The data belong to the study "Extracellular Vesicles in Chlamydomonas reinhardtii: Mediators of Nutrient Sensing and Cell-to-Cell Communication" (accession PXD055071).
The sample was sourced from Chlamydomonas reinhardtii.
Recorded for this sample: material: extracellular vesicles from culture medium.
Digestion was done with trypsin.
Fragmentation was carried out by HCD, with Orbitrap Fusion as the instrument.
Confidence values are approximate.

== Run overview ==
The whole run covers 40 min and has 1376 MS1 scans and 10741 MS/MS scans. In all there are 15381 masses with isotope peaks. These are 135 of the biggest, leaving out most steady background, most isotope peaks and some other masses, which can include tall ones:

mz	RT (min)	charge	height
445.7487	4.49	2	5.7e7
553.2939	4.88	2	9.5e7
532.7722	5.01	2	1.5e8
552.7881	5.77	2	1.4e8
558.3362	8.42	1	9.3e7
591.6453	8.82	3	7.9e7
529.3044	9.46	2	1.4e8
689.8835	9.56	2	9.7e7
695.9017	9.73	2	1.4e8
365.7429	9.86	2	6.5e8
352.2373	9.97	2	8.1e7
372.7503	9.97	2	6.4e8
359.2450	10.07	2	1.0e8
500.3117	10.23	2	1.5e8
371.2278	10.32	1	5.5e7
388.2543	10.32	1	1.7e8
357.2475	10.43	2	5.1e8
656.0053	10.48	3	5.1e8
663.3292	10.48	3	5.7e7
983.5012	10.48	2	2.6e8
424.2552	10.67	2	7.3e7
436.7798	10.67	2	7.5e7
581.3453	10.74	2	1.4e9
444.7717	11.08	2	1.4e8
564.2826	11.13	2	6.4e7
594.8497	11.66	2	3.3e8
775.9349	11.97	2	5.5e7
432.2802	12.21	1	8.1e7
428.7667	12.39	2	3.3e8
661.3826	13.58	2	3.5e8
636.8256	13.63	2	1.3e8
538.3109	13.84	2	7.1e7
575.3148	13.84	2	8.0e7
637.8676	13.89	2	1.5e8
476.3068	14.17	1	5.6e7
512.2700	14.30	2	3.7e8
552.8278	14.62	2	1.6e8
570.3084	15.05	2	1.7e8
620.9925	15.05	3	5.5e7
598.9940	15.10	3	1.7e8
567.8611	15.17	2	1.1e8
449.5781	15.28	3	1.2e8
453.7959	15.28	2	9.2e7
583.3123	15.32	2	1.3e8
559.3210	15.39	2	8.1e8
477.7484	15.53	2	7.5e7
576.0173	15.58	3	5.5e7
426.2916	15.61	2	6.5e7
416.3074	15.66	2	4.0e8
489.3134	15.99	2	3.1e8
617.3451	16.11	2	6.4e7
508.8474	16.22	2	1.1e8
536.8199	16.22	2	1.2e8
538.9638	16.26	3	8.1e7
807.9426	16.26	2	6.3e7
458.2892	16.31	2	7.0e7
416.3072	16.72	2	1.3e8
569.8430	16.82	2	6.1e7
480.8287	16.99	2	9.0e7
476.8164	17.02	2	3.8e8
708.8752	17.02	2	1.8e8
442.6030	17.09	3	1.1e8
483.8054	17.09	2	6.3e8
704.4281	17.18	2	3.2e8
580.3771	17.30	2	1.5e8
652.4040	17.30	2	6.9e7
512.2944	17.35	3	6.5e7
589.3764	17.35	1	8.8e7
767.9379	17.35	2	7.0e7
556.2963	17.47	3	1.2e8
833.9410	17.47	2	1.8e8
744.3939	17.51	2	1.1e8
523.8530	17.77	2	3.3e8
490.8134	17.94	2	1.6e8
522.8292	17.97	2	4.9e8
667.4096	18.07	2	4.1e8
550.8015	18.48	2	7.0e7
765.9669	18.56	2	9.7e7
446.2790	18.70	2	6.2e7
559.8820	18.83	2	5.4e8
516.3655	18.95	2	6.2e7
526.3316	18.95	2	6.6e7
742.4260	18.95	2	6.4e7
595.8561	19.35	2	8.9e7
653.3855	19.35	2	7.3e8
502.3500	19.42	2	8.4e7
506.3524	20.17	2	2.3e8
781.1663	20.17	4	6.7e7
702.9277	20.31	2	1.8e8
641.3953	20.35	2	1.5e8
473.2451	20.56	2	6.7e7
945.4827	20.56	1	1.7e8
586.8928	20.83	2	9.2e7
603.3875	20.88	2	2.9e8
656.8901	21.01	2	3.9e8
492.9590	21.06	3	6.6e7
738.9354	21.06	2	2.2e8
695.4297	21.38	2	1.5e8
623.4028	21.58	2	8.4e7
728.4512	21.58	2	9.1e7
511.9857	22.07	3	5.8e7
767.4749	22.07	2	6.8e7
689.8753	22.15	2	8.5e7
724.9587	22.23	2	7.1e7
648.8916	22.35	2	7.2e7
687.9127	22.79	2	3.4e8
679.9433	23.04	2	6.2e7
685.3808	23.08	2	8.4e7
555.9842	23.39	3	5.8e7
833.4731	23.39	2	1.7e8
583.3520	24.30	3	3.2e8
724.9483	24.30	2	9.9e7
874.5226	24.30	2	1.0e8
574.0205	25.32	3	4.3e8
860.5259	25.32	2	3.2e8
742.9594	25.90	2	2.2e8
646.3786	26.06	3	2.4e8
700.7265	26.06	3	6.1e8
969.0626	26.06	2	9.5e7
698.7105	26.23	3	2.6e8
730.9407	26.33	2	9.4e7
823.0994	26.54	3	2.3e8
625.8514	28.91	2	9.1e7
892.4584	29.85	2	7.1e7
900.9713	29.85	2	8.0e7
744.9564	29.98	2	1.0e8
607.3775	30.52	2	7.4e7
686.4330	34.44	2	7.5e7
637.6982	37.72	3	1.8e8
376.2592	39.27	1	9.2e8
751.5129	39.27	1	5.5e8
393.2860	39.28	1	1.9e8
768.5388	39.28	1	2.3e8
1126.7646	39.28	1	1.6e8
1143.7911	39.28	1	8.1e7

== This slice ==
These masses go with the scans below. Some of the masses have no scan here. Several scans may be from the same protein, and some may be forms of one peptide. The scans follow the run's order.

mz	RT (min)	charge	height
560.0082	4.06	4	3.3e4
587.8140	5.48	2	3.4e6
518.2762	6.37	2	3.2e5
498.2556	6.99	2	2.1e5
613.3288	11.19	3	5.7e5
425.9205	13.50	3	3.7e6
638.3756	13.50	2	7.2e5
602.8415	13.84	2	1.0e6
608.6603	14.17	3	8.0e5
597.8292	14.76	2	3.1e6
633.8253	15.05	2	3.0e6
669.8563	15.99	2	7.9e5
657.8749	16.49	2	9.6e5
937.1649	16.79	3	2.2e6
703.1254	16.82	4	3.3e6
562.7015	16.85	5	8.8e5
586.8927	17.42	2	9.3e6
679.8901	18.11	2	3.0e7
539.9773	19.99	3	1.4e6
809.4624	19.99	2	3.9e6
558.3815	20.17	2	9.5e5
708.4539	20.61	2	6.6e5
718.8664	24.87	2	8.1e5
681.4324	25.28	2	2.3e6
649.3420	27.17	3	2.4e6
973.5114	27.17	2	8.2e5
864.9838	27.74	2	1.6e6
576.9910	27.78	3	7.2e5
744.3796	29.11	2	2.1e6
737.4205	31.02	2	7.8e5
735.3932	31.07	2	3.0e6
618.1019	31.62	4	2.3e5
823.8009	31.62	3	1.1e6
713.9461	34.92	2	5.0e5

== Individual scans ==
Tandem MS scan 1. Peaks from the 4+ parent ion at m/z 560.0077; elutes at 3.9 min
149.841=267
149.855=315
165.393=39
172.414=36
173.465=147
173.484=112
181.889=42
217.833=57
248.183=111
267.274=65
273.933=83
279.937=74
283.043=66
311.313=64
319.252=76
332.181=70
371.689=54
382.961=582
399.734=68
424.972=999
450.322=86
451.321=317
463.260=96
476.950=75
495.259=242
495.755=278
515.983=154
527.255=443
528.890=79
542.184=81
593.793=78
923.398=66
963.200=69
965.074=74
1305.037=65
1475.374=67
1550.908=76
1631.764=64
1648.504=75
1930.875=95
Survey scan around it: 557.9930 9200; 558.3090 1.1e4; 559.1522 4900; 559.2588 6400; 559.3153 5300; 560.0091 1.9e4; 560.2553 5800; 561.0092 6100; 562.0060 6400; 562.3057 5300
Assigned peaks: none
Ranked matches: unidentified

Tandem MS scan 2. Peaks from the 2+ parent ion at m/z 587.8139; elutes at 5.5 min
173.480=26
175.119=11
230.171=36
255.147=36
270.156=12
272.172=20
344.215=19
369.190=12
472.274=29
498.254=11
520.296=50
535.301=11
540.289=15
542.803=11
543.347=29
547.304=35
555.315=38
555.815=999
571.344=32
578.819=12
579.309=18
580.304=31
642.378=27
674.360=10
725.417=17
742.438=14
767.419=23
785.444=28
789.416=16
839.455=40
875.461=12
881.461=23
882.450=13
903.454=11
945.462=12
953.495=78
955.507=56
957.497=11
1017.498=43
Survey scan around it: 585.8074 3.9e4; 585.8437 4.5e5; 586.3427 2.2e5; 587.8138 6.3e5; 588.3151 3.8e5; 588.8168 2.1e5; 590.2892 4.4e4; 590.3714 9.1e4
Assigned peaks: y1+ 175.119, y2+ 272.172, b1+ 344.215, b2+ 472.274, b3+ 571.344, b4+ 642.378, b5+ 789.416, b6+ 903.454, y2-NH3+ 255.147, y3-NH3+ 369.190, y5-CH4SO+ 540.289, y7-CH4SO+ 767.419, b5-CH4SO+ 725.417, b6-CH4SO+ 839.455, a3+ 543.347, a6+ 875.461, prec-CH4SO++ 555.815, prec-H2O++ 578.819, prec-NH3++ 579.309, whole tag 230.171
Ranked matches:
* (tmt)-NQVAM(ox)NPR	90%
Protein: Heat shock 70 kDa protein (HSP70, P25840)

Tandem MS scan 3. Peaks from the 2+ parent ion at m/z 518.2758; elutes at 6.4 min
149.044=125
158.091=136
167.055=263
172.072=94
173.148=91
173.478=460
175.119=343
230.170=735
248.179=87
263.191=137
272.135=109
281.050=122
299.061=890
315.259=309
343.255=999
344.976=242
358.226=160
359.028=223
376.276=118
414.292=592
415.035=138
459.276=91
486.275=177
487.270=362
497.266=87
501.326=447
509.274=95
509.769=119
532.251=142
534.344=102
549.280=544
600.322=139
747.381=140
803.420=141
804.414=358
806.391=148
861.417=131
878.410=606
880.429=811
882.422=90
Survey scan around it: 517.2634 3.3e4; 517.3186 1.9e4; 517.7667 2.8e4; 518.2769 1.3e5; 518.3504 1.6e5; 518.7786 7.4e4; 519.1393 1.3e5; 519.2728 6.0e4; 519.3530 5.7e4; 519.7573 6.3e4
Assigned peaks: y1+ 175.119, y5+ 549.280, b1+ 358.226, b2+ 487.270, b4+ 747.381, b5+ 804.414, b6+ 861.417, y1-NH3+ 158.091, y3-NH3+ 272.135, y5-NH3+ 532.251, a2+ 459.276, prec-H2O++ 509.274, prec-NH3++ 509.769, whole tag 230.170
Ranked matches:
* (tmt)-QEPYGGR	95%
Protein: Nephrocystin 3-like N-terminal domain-containing protein (CHLRE_13g563700v5, A0A2K3CZ61)

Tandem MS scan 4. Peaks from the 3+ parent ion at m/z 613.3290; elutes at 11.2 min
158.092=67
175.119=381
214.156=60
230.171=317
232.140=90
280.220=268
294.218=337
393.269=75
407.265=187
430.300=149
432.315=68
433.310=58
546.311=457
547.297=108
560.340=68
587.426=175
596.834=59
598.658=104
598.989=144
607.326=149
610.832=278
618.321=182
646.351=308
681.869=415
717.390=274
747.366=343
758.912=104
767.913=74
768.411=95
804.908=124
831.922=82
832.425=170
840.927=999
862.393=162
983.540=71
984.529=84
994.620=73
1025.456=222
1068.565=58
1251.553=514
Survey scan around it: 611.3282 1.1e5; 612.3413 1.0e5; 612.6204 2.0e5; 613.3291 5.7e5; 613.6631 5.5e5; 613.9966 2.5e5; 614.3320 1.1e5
Assigned peaks: y1+ 175.119, y6+ 618.321, y7+ 747.366, y8+ 862.393, y9+ 1025.456, y11+ 1251.553, b1+ 587.426, b1++ 294.218, b3++ 407.265, b5++ 546.311, b6++ 610.832, b7++ 646.351, b8++ 681.869, b9++ 717.390, b10++ 767.913, b11++ 832.425, y1-NH3+ 158.092, b10-H2O++ 758.912, prec-H2O+++ 607.326, whole tag 230.171, b10++ isotope 768.411
Ranked matches:
* (tmt)-K(tmt)PEYDEAAATER	99%
Protein: tRNA (guanine-N(7)-)-methyltransferase non-catalytic subunit (CHLRE_08g374800v5, A0A2K3DHL4)

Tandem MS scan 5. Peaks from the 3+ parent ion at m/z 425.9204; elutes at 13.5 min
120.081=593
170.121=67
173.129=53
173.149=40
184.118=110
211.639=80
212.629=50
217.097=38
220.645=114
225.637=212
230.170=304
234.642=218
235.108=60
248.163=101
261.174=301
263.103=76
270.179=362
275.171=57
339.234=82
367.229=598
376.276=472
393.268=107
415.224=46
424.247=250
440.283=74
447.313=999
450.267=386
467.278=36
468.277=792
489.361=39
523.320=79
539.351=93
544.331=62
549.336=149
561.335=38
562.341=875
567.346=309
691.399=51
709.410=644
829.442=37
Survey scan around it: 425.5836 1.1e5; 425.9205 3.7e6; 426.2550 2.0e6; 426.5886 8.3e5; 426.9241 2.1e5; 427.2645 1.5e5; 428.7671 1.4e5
Assigned peaks: y1+ 376.276, y2+ 447.313, y3+ 562.341, y4+ 709.410, b1+ 367.229, b1++ 184.118, b2+ 468.277, b2++ 234.642, b3+ 567.346, b5+ 829.442, b5++ 415.224, y3-H2O+ 544.331, y4-H2O+ 691.399, b2-H2O+ 450.267, b2-H2O++ 225.637, b3-H2O+ 549.336, b3-H2O++ 275.171, a1+ 339.234, a2+ 440.283, a3+ 539.351, FD-CO internal 235.108, FD internal 263.103, immonium F 120.081, whole tag 230.170
Ranked matches:
* (tmt)-HTVFDAK(tmt)	99%
Protein: Heat shock 70 kDa protein (HSP70, P25840)

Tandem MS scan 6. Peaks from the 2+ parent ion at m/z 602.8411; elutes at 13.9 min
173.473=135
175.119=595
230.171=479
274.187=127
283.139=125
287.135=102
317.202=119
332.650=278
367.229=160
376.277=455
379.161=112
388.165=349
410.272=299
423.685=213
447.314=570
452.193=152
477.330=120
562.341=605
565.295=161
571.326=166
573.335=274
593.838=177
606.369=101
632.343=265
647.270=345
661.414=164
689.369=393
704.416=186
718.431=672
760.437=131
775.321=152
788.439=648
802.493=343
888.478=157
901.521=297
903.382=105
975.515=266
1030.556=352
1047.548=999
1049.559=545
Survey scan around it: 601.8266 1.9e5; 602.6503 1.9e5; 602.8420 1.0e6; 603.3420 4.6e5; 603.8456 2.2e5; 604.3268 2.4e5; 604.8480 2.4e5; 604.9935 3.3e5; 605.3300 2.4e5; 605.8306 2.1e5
Assigned peaks: y1+ 175.119, y5+ 573.335, y8+ 888.478, b1+ 317.202, b4+ 632.343, b5+ 689.369, b6+ 788.439, b7+ 901.521, b8+ 1030.556, y2-NH3+ 287.135, a6+ 760.437, prec-H2O++ 593.838, whole tag 230.171
Ranked matches:
* (tmt)-SSVEGVIER	99%
Protein: Proline dehydrogenase (CHLRE_01g036850v5, A0A2K3E796)

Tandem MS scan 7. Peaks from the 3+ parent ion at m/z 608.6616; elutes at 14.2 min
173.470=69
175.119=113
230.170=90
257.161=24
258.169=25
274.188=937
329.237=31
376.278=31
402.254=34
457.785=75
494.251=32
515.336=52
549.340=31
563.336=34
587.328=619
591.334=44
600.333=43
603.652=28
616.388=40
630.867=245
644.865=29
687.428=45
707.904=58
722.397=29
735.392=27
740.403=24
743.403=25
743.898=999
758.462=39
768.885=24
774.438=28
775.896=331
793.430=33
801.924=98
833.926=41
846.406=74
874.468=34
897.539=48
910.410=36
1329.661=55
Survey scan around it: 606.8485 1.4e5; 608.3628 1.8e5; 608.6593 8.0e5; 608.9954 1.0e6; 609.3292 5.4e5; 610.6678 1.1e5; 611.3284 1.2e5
Assigned peaks: y1+ 175.119, y2+ 274.188, y7+ 910.410, b2+ 402.254, b3+ 515.336, b4+ 616.388, b5+ 687.428, b6+ 758.462, b7++ 457.785, b9++ 563.336, b10++ 644.865, b12++ 775.896, y2-NH3+ 257.161, y7-CH4SO+ 846.406, b7-NH3+ 897.539, prec-CH4SO+++ 587.328, whole tag 230.170
Ranked matches:
* (tmt)-TALTAARPNYM(ox)DVR	99%
Protein: Uncharacterized protein (CHLRE_12g546600v5, A8IYA1)

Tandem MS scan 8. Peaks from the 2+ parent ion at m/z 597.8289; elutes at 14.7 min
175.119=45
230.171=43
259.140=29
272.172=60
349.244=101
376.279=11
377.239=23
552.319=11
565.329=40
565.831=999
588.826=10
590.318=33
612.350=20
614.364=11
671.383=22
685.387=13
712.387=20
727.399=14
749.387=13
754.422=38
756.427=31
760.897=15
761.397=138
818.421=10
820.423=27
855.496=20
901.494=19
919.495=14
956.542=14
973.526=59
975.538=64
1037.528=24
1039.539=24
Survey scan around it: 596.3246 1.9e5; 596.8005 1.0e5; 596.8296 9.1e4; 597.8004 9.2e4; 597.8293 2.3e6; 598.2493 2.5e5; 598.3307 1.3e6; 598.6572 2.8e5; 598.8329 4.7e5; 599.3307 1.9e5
Assigned peaks: y1+ 175.119, y6+ 614.364, y7+ 671.383, y8+ 818.421, b1+ 377.239, b5+ 749.387, b6+ 820.423, b7+ 919.495, y2-NH3+ 259.140, y8-CH4SO+ 754.422, b5-CH4SO+ 685.387, b6-CH4SO+ 756.427, b7-CH4SO+ 855.496, b8-CH4SO+ 956.542, a1+ 349.244, prec-CH4SO++ 565.831, prec-H2O++ 588.826, whole tag 230.171
Ranked matches:
* (tmt)-FM(ox)GPAAVTR	99%
Protein: Uncharacterized protein (CHLRE_02g078450v5, A0A2K3E0E1)

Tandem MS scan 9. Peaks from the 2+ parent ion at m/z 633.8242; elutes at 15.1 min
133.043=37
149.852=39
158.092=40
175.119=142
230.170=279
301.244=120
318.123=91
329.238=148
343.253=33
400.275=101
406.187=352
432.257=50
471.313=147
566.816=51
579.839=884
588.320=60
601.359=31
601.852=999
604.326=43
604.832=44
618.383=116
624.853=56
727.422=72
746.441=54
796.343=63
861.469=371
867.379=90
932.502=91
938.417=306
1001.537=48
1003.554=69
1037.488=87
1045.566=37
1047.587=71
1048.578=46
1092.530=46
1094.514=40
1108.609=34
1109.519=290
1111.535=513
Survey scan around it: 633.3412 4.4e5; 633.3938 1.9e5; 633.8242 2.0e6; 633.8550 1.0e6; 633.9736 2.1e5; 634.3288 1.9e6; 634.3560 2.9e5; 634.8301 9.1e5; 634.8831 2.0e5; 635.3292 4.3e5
Assigned peaks: y1+ 175.119, y3+ 406.187, y6+ 796.343, y7+ 867.379, y8+ 938.417, b1+ 329.238, b2+ 400.275, b3+ 471.313, b4+ 618.383, b5+ 746.441, b6+ 861.469, b7+ 932.502, b8+ 1092.530, y1-NH3+ 158.092, y2-NH3+ 318.123, a1+ 301.244, immonium C(cam) 133.043, whole tag 230.170
Ranked matches:
* (tmt)-VAAFQDAC(cam)R	90%
Protein: Intraflagellar transport protein 27 (IFT27, A8HN58)

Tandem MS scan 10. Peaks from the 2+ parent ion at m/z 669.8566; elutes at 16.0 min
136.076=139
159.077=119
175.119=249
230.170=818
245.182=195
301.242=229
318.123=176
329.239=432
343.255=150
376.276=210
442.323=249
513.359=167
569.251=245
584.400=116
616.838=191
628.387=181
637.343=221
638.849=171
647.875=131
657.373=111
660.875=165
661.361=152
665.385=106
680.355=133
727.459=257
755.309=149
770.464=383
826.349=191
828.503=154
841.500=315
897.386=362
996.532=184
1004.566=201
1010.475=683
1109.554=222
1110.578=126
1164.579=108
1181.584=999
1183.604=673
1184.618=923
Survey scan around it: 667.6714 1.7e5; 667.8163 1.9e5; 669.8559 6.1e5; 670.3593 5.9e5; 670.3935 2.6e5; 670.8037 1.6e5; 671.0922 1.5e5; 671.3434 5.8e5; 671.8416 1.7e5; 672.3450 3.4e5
Assigned peaks: y1+ 175.119, y4+ 569.251, y6+ 755.309, y7+ 826.349, y8+ 897.386, y9+ 1010.475, b1+ 329.239, b2+ 442.323, b3+ 513.359, b4+ 584.400, b6+ 770.464, b7+ 841.500, b8+ 1004.566, b9+ 1164.579, y2-NH3+ 318.123, a1+ 301.242, immonium Y 136.076, whole tag 230.170
Ranked matches:
* (tmt)-VLAAGEAYC(cam)R	99%
Protein: PCI domain-containing protein (CHLRE_05g234300v5, A0A2K3DRR8)

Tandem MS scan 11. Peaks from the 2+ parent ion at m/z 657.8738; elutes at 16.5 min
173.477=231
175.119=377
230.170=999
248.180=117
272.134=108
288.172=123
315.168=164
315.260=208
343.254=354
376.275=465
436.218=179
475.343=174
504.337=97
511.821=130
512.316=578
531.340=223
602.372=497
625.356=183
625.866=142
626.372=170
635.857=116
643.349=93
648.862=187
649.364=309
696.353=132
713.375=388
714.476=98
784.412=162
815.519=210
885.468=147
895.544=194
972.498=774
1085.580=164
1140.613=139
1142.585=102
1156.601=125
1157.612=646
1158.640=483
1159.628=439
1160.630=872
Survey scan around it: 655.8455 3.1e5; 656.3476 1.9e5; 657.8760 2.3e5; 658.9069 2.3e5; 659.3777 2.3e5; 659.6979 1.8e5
Assigned peaks: y1+ 175.119, y6+ 713.375, y7+ 784.412, y8+ 885.468, y9+ 972.498, b1+ 343.254, b3+ 531.340, b4+ 602.372, b7+ 895.544, b9+ 1140.613, y2-NH3+ 272.134, y6-NH3+ 696.353, a1+ 315.260, prec-H2O++ 648.862, prec-NH3++ 649.364, whole tag 230.170
Ranked matches:
* (tmt)-ISTAPPVMNR	99%
Protein: ATP-dependent Clp protease proteolytic subunit (CHLRE_14g619100v5, A0A2K3CXW8)

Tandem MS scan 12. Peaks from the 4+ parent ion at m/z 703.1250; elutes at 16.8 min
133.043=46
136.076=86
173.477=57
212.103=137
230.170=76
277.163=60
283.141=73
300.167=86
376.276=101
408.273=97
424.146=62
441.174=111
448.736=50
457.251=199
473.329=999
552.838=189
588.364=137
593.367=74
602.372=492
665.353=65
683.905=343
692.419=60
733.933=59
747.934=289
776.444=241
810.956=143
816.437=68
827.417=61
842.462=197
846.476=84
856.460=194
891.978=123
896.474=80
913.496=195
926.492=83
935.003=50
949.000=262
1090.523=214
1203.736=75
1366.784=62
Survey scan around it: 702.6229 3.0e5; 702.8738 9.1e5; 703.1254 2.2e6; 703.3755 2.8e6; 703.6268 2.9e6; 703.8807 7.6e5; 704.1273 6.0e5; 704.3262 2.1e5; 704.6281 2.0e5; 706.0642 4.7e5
Assigned peaks: y1+ 376.276, y2+ 473.329, y5+ 816.437, y6+ 913.496, y6++ 457.251, b3++ 408.273, b6++ 552.838, b7+ 1203.736, b7++ 602.372, b8++ 683.905, b9++ 747.934, b10++ 776.444, b11++ 856.460, b12++ 891.978, b13++ 949.000, y6-NH3+ 896.474, y6-NH3++ 448.736, b7-H2O++ 593.367, NP internal 212.103, ANP internal 283.141, PNND internal 441.174, immonium C(cam) 133.043, immonium Y 136.076, whole tag 230.170
Ranked matches:
* (tmt)-LK(tmt)DSTTVYQGC(cam)ANPNNDPK(tmt)	99%
Protein: Uncharacterized protein (CHLRE_09g392319v5, A8J064)

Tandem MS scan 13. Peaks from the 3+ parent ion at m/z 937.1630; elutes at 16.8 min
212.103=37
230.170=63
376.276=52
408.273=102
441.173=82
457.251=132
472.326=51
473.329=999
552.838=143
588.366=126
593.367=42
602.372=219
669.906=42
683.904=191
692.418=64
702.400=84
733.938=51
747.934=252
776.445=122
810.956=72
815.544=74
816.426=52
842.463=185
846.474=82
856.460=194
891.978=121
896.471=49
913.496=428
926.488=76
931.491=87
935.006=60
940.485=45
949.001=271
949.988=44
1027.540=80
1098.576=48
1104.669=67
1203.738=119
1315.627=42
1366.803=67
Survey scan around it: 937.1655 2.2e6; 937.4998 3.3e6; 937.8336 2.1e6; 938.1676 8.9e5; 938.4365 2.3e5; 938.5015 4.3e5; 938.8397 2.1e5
Same neutral mass as scan 12, at another charge and at about the same time. Recurring here: scan 12's b10++, b11++, b12++, b13++, y1+, y2+, y6+ and y6++.
Assigned peaks: y1+ 376.276, y2+ 473.329, y4+ 702.400, y6+ 913.496, y6++ 457.251, y7+ 1027.540, y8+ 1098.576, y10+ 1315.627, b3+ 815.544, b3++ 408.273, b6+ 1104.669, b6++ 552.838, b7+ 1203.738, b7++ 602.372, b8+ 1366.803, b8++ 683.904, b9++ 747.934, b10++ 776.445, b11++ 856.460, b12++ 891.978, b13++ 949.001, y6-NH3+ 896.471, b7-H2O++ 593.367, b13-NH3++ 940.485, prec-NH3+++ 931.491, NP internal 212.103, PNND internal 441.173, whole tag 230.170
Ranked matches:
* (tmt)-LK(tmt)DSTTVYQGC(cam)ANPNNDPK(tmt)	99%
Protein: Uncharacterized protein (CHLRE_09g392319v5, A8J064)

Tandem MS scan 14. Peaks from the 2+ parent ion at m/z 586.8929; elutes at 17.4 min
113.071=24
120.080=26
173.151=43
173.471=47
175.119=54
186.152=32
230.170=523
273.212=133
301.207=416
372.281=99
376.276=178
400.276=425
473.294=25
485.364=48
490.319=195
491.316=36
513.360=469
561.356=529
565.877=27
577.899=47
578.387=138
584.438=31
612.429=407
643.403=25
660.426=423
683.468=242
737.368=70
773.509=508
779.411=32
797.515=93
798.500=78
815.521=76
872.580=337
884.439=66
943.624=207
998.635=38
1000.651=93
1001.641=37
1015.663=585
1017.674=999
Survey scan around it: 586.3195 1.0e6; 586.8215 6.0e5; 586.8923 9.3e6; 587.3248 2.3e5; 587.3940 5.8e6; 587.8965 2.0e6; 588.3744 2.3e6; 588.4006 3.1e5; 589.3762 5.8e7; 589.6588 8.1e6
Assigned peaks: y1+ 376.276, y2+ 490.319, y3+ 561.356, y4+ 660.426, y5+ 773.509, y6+ 872.580, b1+ 301.207, b2+ 400.276, b3+ 513.360, b4+ 612.429, b5+ 683.468, b6+ 797.515, y2-NH3+ 473.294, y4-NH3+ 643.403, a1+ 273.212, a2+ 372.281, a3+ 485.364, a4+ 584.438, whole tag 230.170
Ranked matches:
* (tmt)-AVLVANK(tmt)	50%
* (tmt)-AVIVANK(tmt)	50%
Protein: Intraflagellar transport protein 27 (IFT27, A8HN58)

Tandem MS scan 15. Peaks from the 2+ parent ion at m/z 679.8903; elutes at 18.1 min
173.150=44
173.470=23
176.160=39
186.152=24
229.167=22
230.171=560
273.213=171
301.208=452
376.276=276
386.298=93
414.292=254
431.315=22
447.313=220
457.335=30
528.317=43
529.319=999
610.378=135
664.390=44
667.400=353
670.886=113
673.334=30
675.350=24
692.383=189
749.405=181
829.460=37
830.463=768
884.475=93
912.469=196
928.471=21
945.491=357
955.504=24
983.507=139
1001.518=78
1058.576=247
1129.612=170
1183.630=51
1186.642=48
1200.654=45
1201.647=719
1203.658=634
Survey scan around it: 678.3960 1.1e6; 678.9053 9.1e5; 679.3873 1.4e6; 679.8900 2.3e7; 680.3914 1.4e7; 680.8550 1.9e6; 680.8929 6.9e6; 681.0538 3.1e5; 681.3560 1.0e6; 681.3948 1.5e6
Assigned peaks: y1+ 376.276, y2+ 447.313, y3+ 610.378, y4+ 667.400, y5+ 830.463, y6+ 945.491, y7+ 1058.576, b1+ 301.208, b2+ 414.292, b3+ 529.319, b4+ 692.383, b5+ 749.405, b6+ 912.469, b7+ 983.507, y6-NH3+ 928.471, a1+ 273.213, a2+ 386.298, a4+ 664.390, a6+ 884.475, prec-H2O++ 670.886, whole tag 230.171
Ranked matches:
* (tmt)-AIDYGYAK(tmt)	99%
Protein: Subtilase-like serine protease (VLE, A9ZNH0)

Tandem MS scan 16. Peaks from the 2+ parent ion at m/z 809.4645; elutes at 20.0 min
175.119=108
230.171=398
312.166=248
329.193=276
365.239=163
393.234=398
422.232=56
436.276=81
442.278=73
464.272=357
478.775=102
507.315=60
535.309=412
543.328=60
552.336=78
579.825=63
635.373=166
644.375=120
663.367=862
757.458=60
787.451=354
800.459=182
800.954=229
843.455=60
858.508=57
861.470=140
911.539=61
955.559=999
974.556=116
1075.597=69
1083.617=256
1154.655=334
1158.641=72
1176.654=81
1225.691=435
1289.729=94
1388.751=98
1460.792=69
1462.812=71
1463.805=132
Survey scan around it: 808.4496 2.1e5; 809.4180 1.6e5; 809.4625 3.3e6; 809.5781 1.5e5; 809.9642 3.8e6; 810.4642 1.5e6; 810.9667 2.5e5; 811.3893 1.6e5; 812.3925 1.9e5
Assigned peaks: y1+ 175.119, y3+ 329.193, y4+ 442.278, y5+ 543.328, y6+ 644.375, y7+ 757.458, y8+ 858.508, y9+ 955.559, y10+ 1083.617, y11+ 1154.655, y12+ 1225.691, b1+ 393.234, b2+ 464.272, b3+ 535.309, b4+ 663.367, b6+ 861.470, b7+ 974.556, b8+ 1075.597, b9+ 1176.654, b10+ 1289.729, y3-NH3+ 312.166, b6-H2O+ 843.455, b9-H2O+ 1158.641, a1+ 365.239, a2+ 436.276, a3+ 507.315, a4+ 635.373, prec-H2O++ 800.459, prec-NH3++ 800.954, whole tag 230.171
Ranked matches:
* (tmt)-YAAQPTITTLPGR	99%
Protein: Pherophorin domain-containing protein (CHLRE_09g404201v5, A0A2K3DCL5)

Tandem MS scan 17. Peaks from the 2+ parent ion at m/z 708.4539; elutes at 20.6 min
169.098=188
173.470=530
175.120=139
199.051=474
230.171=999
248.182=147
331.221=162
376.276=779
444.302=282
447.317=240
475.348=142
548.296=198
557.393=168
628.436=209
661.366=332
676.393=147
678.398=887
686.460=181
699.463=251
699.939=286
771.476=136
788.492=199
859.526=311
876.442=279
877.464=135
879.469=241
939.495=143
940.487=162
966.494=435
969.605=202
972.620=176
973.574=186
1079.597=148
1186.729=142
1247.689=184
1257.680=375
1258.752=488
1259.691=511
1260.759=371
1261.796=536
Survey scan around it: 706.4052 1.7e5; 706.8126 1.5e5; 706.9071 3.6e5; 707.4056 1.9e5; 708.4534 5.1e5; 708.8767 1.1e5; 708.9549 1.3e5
Assigned peaks: y1+ 376.276, y2+ 447.317, y5+ 788.492, y6+ 859.526, y7+ 972.620, b1+ 331.221, b2+ 444.302, b3+ 557.393, b4+ 628.436, b7+ 969.605, y5-NH3+ 771.476, prec-H2O++ 699.463, prec-NH3++ 699.939, whole tag 230.171
Ranked matches:
* (tmt)-TLLAQNVAK(tmt)	99%
Protein: Uncharacterized protein (CHLRE_01g022550v5, A0A2K3E654)

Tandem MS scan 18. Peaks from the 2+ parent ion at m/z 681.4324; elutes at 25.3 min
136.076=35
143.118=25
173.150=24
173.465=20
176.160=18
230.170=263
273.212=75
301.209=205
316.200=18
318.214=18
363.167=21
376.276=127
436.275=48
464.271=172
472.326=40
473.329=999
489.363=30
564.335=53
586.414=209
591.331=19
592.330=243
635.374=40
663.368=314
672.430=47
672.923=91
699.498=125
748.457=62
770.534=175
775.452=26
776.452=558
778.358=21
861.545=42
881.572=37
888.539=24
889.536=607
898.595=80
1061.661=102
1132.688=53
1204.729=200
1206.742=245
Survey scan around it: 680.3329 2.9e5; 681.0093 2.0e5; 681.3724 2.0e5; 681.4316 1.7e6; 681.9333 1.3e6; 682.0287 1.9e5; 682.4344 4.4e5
Assigned peaks: y1+ 376.276, y2+ 473.329, y3+ 586.414, y4+ 699.498, y5+ 770.534, y6+ 898.595, y7+ 1061.661, b1+ 301.209, b2+ 464.271, b3+ 592.330, b4+ 663.368, b5+ 776.452, b6+ 889.536, y6-NH3+ 881.572, a1+ 273.212, a2+ 436.275, a3+ 564.335, a4+ 635.374, a5+ 748.457, a6+ 861.545, prec-H2O++ 672.430, prec-NH3++ 672.923, YQA internal 363.167, immonium Y 136.076, whole tag 230.170
Ranked matches:
* (tmt)-AYQALLPK(tmt)	99%
Protein: Uncharacterized protein (CHLRE_02g078450v5, A0A2K3E0E1)

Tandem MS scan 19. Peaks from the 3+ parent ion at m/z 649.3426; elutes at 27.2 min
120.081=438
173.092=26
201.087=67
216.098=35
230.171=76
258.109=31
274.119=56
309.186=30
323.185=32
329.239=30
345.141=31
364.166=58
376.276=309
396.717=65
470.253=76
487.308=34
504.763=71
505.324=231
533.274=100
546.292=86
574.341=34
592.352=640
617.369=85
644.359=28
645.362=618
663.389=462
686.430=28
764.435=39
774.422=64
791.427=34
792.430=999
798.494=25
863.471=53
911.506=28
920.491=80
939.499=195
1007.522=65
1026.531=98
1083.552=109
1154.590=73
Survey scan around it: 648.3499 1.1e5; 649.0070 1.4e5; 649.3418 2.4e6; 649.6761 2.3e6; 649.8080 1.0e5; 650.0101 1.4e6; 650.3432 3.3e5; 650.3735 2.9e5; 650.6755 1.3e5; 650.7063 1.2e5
Assigned peaks: y1+ 376.276, y2+ 505.324, y3+ 592.352, y4+ 663.389, y5++ 396.717, y6+ 863.471, y7+ 920.491, y8+ 1007.522, b1+ 329.239, b3+ 546.292, b4+ 645.362, b5+ 792.430, b6+ 939.499, b7+ 1026.531, b8+ 1083.552, b9+ 1154.590, y2-H2O+ 487.308, y3-H2O+ 574.341, b5-H2O+ 774.422, a4+ 617.369, a5+ 764.435, a6+ 911.506, AE-CO internal 173.092, AE internal 201.087, SGA internal 216.098, GAE internal 258.109, SGAE internal 345.141, immonium F 120.081, whole tag 230.171
Ranked matches:
* (tmt)-VC(cam)GVFFSGAEASEK(tmt)	99%
Protein: Pherophorin domain-containing protein (CHLRE_09g404201v5, A0A2K3DCL5)

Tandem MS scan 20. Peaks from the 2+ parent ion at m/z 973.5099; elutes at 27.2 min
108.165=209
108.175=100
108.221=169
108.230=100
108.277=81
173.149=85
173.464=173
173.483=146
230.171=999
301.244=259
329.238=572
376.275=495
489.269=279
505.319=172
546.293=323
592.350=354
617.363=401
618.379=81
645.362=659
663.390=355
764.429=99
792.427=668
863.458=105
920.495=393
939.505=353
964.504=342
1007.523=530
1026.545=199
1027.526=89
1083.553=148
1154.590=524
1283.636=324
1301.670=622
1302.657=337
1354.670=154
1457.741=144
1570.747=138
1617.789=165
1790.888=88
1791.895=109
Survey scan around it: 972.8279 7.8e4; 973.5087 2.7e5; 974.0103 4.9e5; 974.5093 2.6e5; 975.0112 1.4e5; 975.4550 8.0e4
The same neutral mass as scan 19, at another charge and at about the same time. The peaks in common include scan 19's b9+, y1+, y2+, y3+, y4+, y6+, y7+ and y8+.
Assigned peaks: y1+ 376.275, y2+ 505.319, y3+ 592.350, y4+ 663.390, y6+ 863.458, y7+ 920.495, y8+ 1007.523, y10+ 1301.670, y12+ 1457.741, y13+ 1617.789, b1+ 329.238, b2+ 489.269, b3+ 546.293, b4+ 645.362, b5+ 792.427, b6+ 939.505, b7+ 1026.545, b8+ 1083.553, b9+ 1154.590, b10+ 1283.636, b11+ 1354.670, b13+ 1570.747, a1+ 301.244, a4+ 617.363, a5+ 764.429, prec-H2O++ 964.504, whole tag 230.171
Ranked matches:
* (tmt)-VC(cam)GVFFSGAEASEK(tmt)	99%
Protein: Pherophorin domain-containing protein (CHLRE_09g404201v5, A0A2K3DCL5)

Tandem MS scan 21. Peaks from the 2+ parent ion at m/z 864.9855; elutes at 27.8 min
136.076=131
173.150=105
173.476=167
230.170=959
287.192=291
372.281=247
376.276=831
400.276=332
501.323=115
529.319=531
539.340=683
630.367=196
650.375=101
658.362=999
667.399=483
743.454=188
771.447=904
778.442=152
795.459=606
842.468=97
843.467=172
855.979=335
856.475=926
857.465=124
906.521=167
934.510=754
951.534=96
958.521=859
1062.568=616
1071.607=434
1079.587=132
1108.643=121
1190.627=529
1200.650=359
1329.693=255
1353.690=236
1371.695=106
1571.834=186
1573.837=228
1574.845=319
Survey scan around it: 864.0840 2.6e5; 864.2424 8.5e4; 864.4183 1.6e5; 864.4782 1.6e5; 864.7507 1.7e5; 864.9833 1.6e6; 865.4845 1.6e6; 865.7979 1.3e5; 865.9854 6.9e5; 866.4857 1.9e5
Assigned peaks: y1+ 376.276, y2+ 539.340, y3+ 667.399, y4+ 795.459, y5+ 958.521, y6+ 1071.607, y7+ 1200.650, y8+ 1329.693, b1+ 287.192, b2+ 400.276, b3+ 529.319, b4+ 658.362, b5+ 771.447, b6+ 934.510, b7+ 1062.568, b8+ 1190.627, b9+ 1353.690, y3-NH3+ 650.375, a2+ 372.281, a3+ 501.323, a4+ 630.367, a5+ 743.454, a6+ 906.521, prec-H2O++ 855.979, prec-NH3++ 856.475, immonium Y 136.076, whole tag 230.170
Ranked matches:
* (tmt)-GLEELYQQYK(tmt)	99%
Protein: Glutathione peroxidase-like peroxiredoxin GPX5 (GPX5, O22448)

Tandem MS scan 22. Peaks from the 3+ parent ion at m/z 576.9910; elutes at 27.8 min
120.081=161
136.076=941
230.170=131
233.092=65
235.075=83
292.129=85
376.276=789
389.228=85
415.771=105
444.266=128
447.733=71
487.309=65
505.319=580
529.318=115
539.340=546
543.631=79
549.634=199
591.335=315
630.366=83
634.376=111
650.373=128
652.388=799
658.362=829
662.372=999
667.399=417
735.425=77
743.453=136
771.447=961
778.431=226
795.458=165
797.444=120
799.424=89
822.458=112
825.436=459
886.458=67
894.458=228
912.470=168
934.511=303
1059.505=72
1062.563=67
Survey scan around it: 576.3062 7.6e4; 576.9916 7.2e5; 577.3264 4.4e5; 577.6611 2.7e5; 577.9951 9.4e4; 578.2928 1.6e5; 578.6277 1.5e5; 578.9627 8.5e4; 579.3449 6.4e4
Same neutral mass as scan 21, at another charge and at about the same time. The peaks in common include scan 21's b4+, b5+, b6+, b7+, y1+, y2+, y3+ and y4+.
Assigned peaks: y1+ 376.276, y2+ 539.340, y3+ 667.399, y4+ 795.458, b3+ 529.318, b4+ 658.362, b5+ 771.447, b6+ 934.511, b7+ 1062.563, y3-NH3+ 650.373, y4-NH3+ 778.431, a4+ 630.366, a5+ 743.453, YQ internal 292.129, immonium Y 136.076, whole tag 230.170
Ranked matches:
* (tmt)-GLEELYQQYK(tmt)	99%
Protein: Glutathione peroxidase-like peroxiredoxin GPX5 (GPX5, O22448)

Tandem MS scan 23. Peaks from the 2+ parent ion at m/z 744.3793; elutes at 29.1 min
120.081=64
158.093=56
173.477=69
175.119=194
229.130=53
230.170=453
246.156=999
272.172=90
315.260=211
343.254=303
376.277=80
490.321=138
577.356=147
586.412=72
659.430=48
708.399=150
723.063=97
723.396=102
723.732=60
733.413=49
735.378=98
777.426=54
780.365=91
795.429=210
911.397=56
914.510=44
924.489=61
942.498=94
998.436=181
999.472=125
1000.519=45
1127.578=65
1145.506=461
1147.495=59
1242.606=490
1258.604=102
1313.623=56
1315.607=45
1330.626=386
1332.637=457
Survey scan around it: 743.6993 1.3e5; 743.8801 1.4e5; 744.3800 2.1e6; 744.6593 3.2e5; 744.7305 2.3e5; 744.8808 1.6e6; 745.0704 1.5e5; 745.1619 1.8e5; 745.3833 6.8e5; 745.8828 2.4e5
Assigned peaks: y1+ 175.119, y2+ 246.156, y7+ 780.365, y8+ 911.397, y9+ 998.436, y10+ 1145.506, b1+ 343.254, b2+ 490.321, b3+ 577.356, b4+ 708.399, b5+ 795.429, b6+ 942.498, b8+ 1127.578, b9+ 1242.606, y1-NH3+ 158.093, y2-NH3+ 229.130, b6-H2O+ 924.489, a1+ 315.260, prec-H2O++ 735.378, immonium F 120.081, whole tag 230.170
Ranked matches:
* (tmt)-IFSMSFGQDAR	99%
Protein: Subtilase-like serine protease (VLE, A9ZNH0)

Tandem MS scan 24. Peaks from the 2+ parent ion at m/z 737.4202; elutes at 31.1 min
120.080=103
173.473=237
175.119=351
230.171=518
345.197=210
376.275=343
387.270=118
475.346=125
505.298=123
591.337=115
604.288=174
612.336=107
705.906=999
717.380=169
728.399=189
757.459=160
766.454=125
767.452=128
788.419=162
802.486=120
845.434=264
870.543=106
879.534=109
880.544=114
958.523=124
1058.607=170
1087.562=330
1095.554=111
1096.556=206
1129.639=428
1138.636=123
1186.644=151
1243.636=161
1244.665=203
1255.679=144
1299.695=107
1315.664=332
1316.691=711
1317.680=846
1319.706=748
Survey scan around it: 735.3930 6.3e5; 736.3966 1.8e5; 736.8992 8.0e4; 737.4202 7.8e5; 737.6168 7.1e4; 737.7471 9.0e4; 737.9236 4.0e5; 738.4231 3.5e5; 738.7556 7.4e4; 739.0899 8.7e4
Assigned peaks: y1+ 175.119, y3+ 387.270, y7+ 757.459, y8+ 870.543, y10+ 1058.607, y11+ 1129.639, b1+ 345.197, b4+ 604.288, b5+ 717.380, b6+ 788.419, b7+ 845.434, b8+ 958.523, b9+ 1087.562, b10+ 1186.644, b11+ 1299.695, prec-H2O++ 728.399, whole tag 230.171
Ranked matches:
* (tmt)-DAGMIAGLEVLR	99%
Protein: Heat shock 70 kDa protein (HSP70, P25840)

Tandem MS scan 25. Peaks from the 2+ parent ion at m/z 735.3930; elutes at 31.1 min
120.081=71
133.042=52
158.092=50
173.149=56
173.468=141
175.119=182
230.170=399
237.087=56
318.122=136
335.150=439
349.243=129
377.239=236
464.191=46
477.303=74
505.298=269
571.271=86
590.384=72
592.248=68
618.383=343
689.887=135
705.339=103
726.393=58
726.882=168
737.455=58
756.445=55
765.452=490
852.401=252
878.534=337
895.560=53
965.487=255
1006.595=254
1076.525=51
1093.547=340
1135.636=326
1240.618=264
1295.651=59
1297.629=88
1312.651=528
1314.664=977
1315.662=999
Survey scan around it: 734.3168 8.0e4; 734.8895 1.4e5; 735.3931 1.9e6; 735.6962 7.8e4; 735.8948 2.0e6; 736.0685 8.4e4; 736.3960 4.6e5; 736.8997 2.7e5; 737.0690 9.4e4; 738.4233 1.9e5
Assigned peaks: y1+ 175.119, y2+ 335.150, y3+ 464.191, y4+ 592.248, y5+ 705.339, y6+ 852.401, y7+ 965.487, y8+ 1093.547, b1+ 377.239, b2+ 505.298, b3+ 618.383, b4+ 765.452, b5+ 878.534, b6+ 1006.595, b7+ 1135.636, y1-NH3+ 158.092, y2-NH3+ 318.122, y8-NH3+ 1076.525, a1+ 349.243, a2+ 477.303, a3+ 590.384, a4+ 737.455, prec-H2O++ 726.393, prec-NH3++ 726.882, immonium F 120.081, immonium C(cam) 133.042, whole tag 230.170
Ranked matches:
* (tmt)-FQLFLQEC(cam)R	99%
Protein: Uncharacterized protein (CHLRE_09g392319v5, A8J064)

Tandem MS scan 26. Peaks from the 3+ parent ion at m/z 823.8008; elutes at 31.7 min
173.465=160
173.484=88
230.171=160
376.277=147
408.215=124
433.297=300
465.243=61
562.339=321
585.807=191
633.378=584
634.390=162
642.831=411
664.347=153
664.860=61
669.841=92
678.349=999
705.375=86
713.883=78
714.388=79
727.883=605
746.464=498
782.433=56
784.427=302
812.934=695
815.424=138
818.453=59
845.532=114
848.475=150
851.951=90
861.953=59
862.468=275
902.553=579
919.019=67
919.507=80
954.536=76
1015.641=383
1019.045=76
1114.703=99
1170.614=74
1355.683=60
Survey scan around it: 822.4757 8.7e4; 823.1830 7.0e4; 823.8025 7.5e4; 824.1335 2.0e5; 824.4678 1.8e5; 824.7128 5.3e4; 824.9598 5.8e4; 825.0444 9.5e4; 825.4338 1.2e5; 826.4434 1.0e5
Assigned peaks: y1+ 376.277, y2+ 433.297, y3+ 562.339, y4+ 633.378, y5+ 746.464, y6+ 845.532, y7+ 902.553, y8+ 1015.641, y9+ 1114.703, b5+ 815.424, b5++ 408.215, b6++ 465.243, b8+ 1170.614, b8++ 585.807, b9++ 642.831, b10+ 1355.683, b10++ 678.349, b11++ 727.883, b12++ 784.427, b13++ 812.934, b14++ 862.468, b15++ 919.019, b16++ 954.536, b17++ 1019.045, b10-NH3++ 669.841, whole tag 230.171
Ranked matches:
* (tmt)-RQEGDNIQNAVLGVIAEGK(tmt)	99%
Protein: Isopropylmalate dehydrogenase-like domain-containing protein (CHLRE_02g143250v5, A0A2K3E3Z0)

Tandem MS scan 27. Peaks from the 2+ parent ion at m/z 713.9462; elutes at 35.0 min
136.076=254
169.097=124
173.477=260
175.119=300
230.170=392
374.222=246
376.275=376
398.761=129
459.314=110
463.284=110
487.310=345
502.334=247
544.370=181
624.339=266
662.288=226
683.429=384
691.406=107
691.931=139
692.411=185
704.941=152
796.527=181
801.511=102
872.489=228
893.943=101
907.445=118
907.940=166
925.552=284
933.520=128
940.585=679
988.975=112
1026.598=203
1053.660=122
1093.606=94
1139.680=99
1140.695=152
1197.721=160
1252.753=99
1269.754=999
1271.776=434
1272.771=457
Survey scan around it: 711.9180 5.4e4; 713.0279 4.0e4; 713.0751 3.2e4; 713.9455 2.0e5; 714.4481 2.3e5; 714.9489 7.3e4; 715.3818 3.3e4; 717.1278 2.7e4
Assigned peaks: y1+ 175.119, y4+ 502.334, y8+ 940.585, y9+ 1053.660, y10+ 1140.695, b2+ 374.222, b3+ 487.310, b5+ 683.429, b6+ 796.527, b7+ 925.552, b8+ 1026.598, b9+ 1139.680, b10+ 1252.753, a3+ 459.314, prec-H2O++ 704.941, whole tag 230.170
Ranked matches:
* (tmt)-GSLPVIETLLR	99%
Protein: S-acyltransferase (CHLRE_10g446700v5, A0A2K3DAW4)

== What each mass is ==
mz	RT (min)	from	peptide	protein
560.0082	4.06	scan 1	no label	-
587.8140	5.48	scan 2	(tmt)-NQVAM(ox)NPR	HSP70
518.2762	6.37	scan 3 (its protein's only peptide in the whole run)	(tmt)-QEPYGGR	Nephrocystin 3-like N-terminal domain-containing protein (A0A2K3CZ61) (rests on one peptide)
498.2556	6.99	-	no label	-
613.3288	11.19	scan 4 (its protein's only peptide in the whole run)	(tmt)-K(tmt)PEYDEAAATER	tRNA (guanine-N(7)-)-methyltransferase non-catalytic subunit (A0A2K3DHL4) (rests on one peptide)
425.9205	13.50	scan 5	(tmt)-HTVFDAK(tmt)	HSP70
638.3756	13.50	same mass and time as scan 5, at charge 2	(tmt)-HTVFDAK(tmt)	HSP70
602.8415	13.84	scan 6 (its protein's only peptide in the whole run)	(tmt)-SSVEGVIER	Proline dehydrogenase (A0A2K3E796) (rests on one peptide)
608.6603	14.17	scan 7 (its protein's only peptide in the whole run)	(tmt)-TALTAARPNYM(ox)DVR	Uncharacterized protein (A8IYA1) (rests on one peptide)
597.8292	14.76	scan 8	(tmt)-FM(ox)GPAAVTR	Uncharacterized protein (A0A2K3E0E1)
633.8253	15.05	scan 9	(tmt)-VAAFQDAC(cam)R	IFT27
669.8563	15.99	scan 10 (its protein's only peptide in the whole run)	(tmt)-VLAAGEAYC(cam)R	PCI domain-containing protein (A0A2K3DRR8) (rests on one peptide)
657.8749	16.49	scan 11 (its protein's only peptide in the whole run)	(tmt)-ISTAPPVMNR	ATP-dependent Clp protease proteolytic subunit (A0A2K3CXW8) (rests on one peptide)
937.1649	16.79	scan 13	(tmt)-LK(tmt)DSTTVYQGC(cam)ANPNNDPK(tmt)	Uncharacterized protein (A8J064)
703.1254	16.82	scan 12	(tmt)-LK(tmt)DSTTVYQGC(cam)ANPNNDPK(tmt)	Uncharacterized protein (A8J064)
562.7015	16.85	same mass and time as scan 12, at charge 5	(tmt)-LK(tmt)DSTTVYQGC(cam)ANPNNDPK(tmt)	Uncharacterized protein (A8J064)
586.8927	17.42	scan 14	(tmt)-AVLVANK(tmt) (I or L uncertain)	IFT27
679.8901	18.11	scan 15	(tmt)-AIDYGYAK(tmt)	VLE
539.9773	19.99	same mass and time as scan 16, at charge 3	(tmt)-YAAQPTITTLPGR	Pherophorin domain-containing protein (A0A2K3DCL5)
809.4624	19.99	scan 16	(tmt)-YAAQPTITTLPGR	Pherophorin domain-containing protein (A0A2K3DCL5)
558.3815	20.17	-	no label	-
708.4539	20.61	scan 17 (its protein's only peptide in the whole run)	(tmt)-TLLAQNVAK(tmt)	Uncharacterized protein (A0A2K3E654) (rests on one peptide)
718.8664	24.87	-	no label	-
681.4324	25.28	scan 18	(tmt)-AYQALLPK(tmt)	Uncharacterized protein (A0A2K3E0E1)
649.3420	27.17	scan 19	(tmt)-VC(cam)GVFFSGAEASEK(tmt)	Pherophorin domain-containing protein (A0A2K3DCL5)
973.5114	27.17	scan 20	(tmt)-VC(cam)GVFFSGAEASEK(tmt)	Pherophorin domain-containing protein (A0A2K3DCL5)
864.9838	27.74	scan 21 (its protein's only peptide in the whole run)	(tmt)-GLEELYQQYK(tmt)	GPX5 (rests on one peptide)
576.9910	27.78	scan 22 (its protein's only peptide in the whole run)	(tmt)-GLEELYQQYK(tmt)	GPX5 (rests on one peptide)
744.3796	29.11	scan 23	(tmt)-IFSMSFGQDAR	VLE
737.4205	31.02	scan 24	(tmt)-DAGMIAGLEVLR	HSP70
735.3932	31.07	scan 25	(tmt)-FQLFLQEC(cam)R	Uncharacterized protein (A8J064)
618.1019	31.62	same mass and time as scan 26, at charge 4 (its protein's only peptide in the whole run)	(tmt)-RQEGDNIQNAVLGVIAEGK(tmt)	Isopropylmalate dehydrogenase-like domain-containing protein (A0A2K3E3Z0) (rests on one peptide)
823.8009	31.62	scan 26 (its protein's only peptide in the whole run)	(tmt)-RQEGDNIQNAVLGVIAEGK(tmt)	Isopropylmalate dehydrogenase-like domain-containing protein (A0A2K3E3Z0) (rests on one peptide)
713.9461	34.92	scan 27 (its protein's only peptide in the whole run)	(tmt)-GSLPVIETLLR	S-acyltransferase (A0A2K3DAW4) (rests on one peptide)

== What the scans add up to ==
- Scans 2, 5 and 24: 3 peptides of Heat shock 70 kDa protein (HSP70, P25840). These scans cover residues 58-72 and 164-175 of its 650 residues.
- Scans 8 and 18: 2 peptides of Uncharacterized protein (CHLRE_02g078450v5, A0A2K3E0E1). These scans cover residues 544-552 and 592-599 of its 725 residues.
- Scans 9 and 14: 2 peptides of Intraflagellar transport protein 27 (IFT27, A8HN58). These scans cover residues 131-137 and 194-202 of its 204 residues.
- Scans 12, 13 and 25: 2 peptides of Uncharacterized protein (CHLRE_09g392319v5, A8J064). These scans cover residues 411-419 and 822-840 of its 951 residues.
- Scans 15 and 23: 2 peptides of Subtilase-like serine protease (VLE, A9ZNH0). These scans cover residues 344-351 and 355-365 of its 1117 residues.
- Scans 16, 19 and 20: 2 peptides of Pherophorin domain-containing protein (CHLRE_09g404201v5, A0A2K3DCL5). These scans cover residues 414-427 and 1183-1195 of its 1339 residues.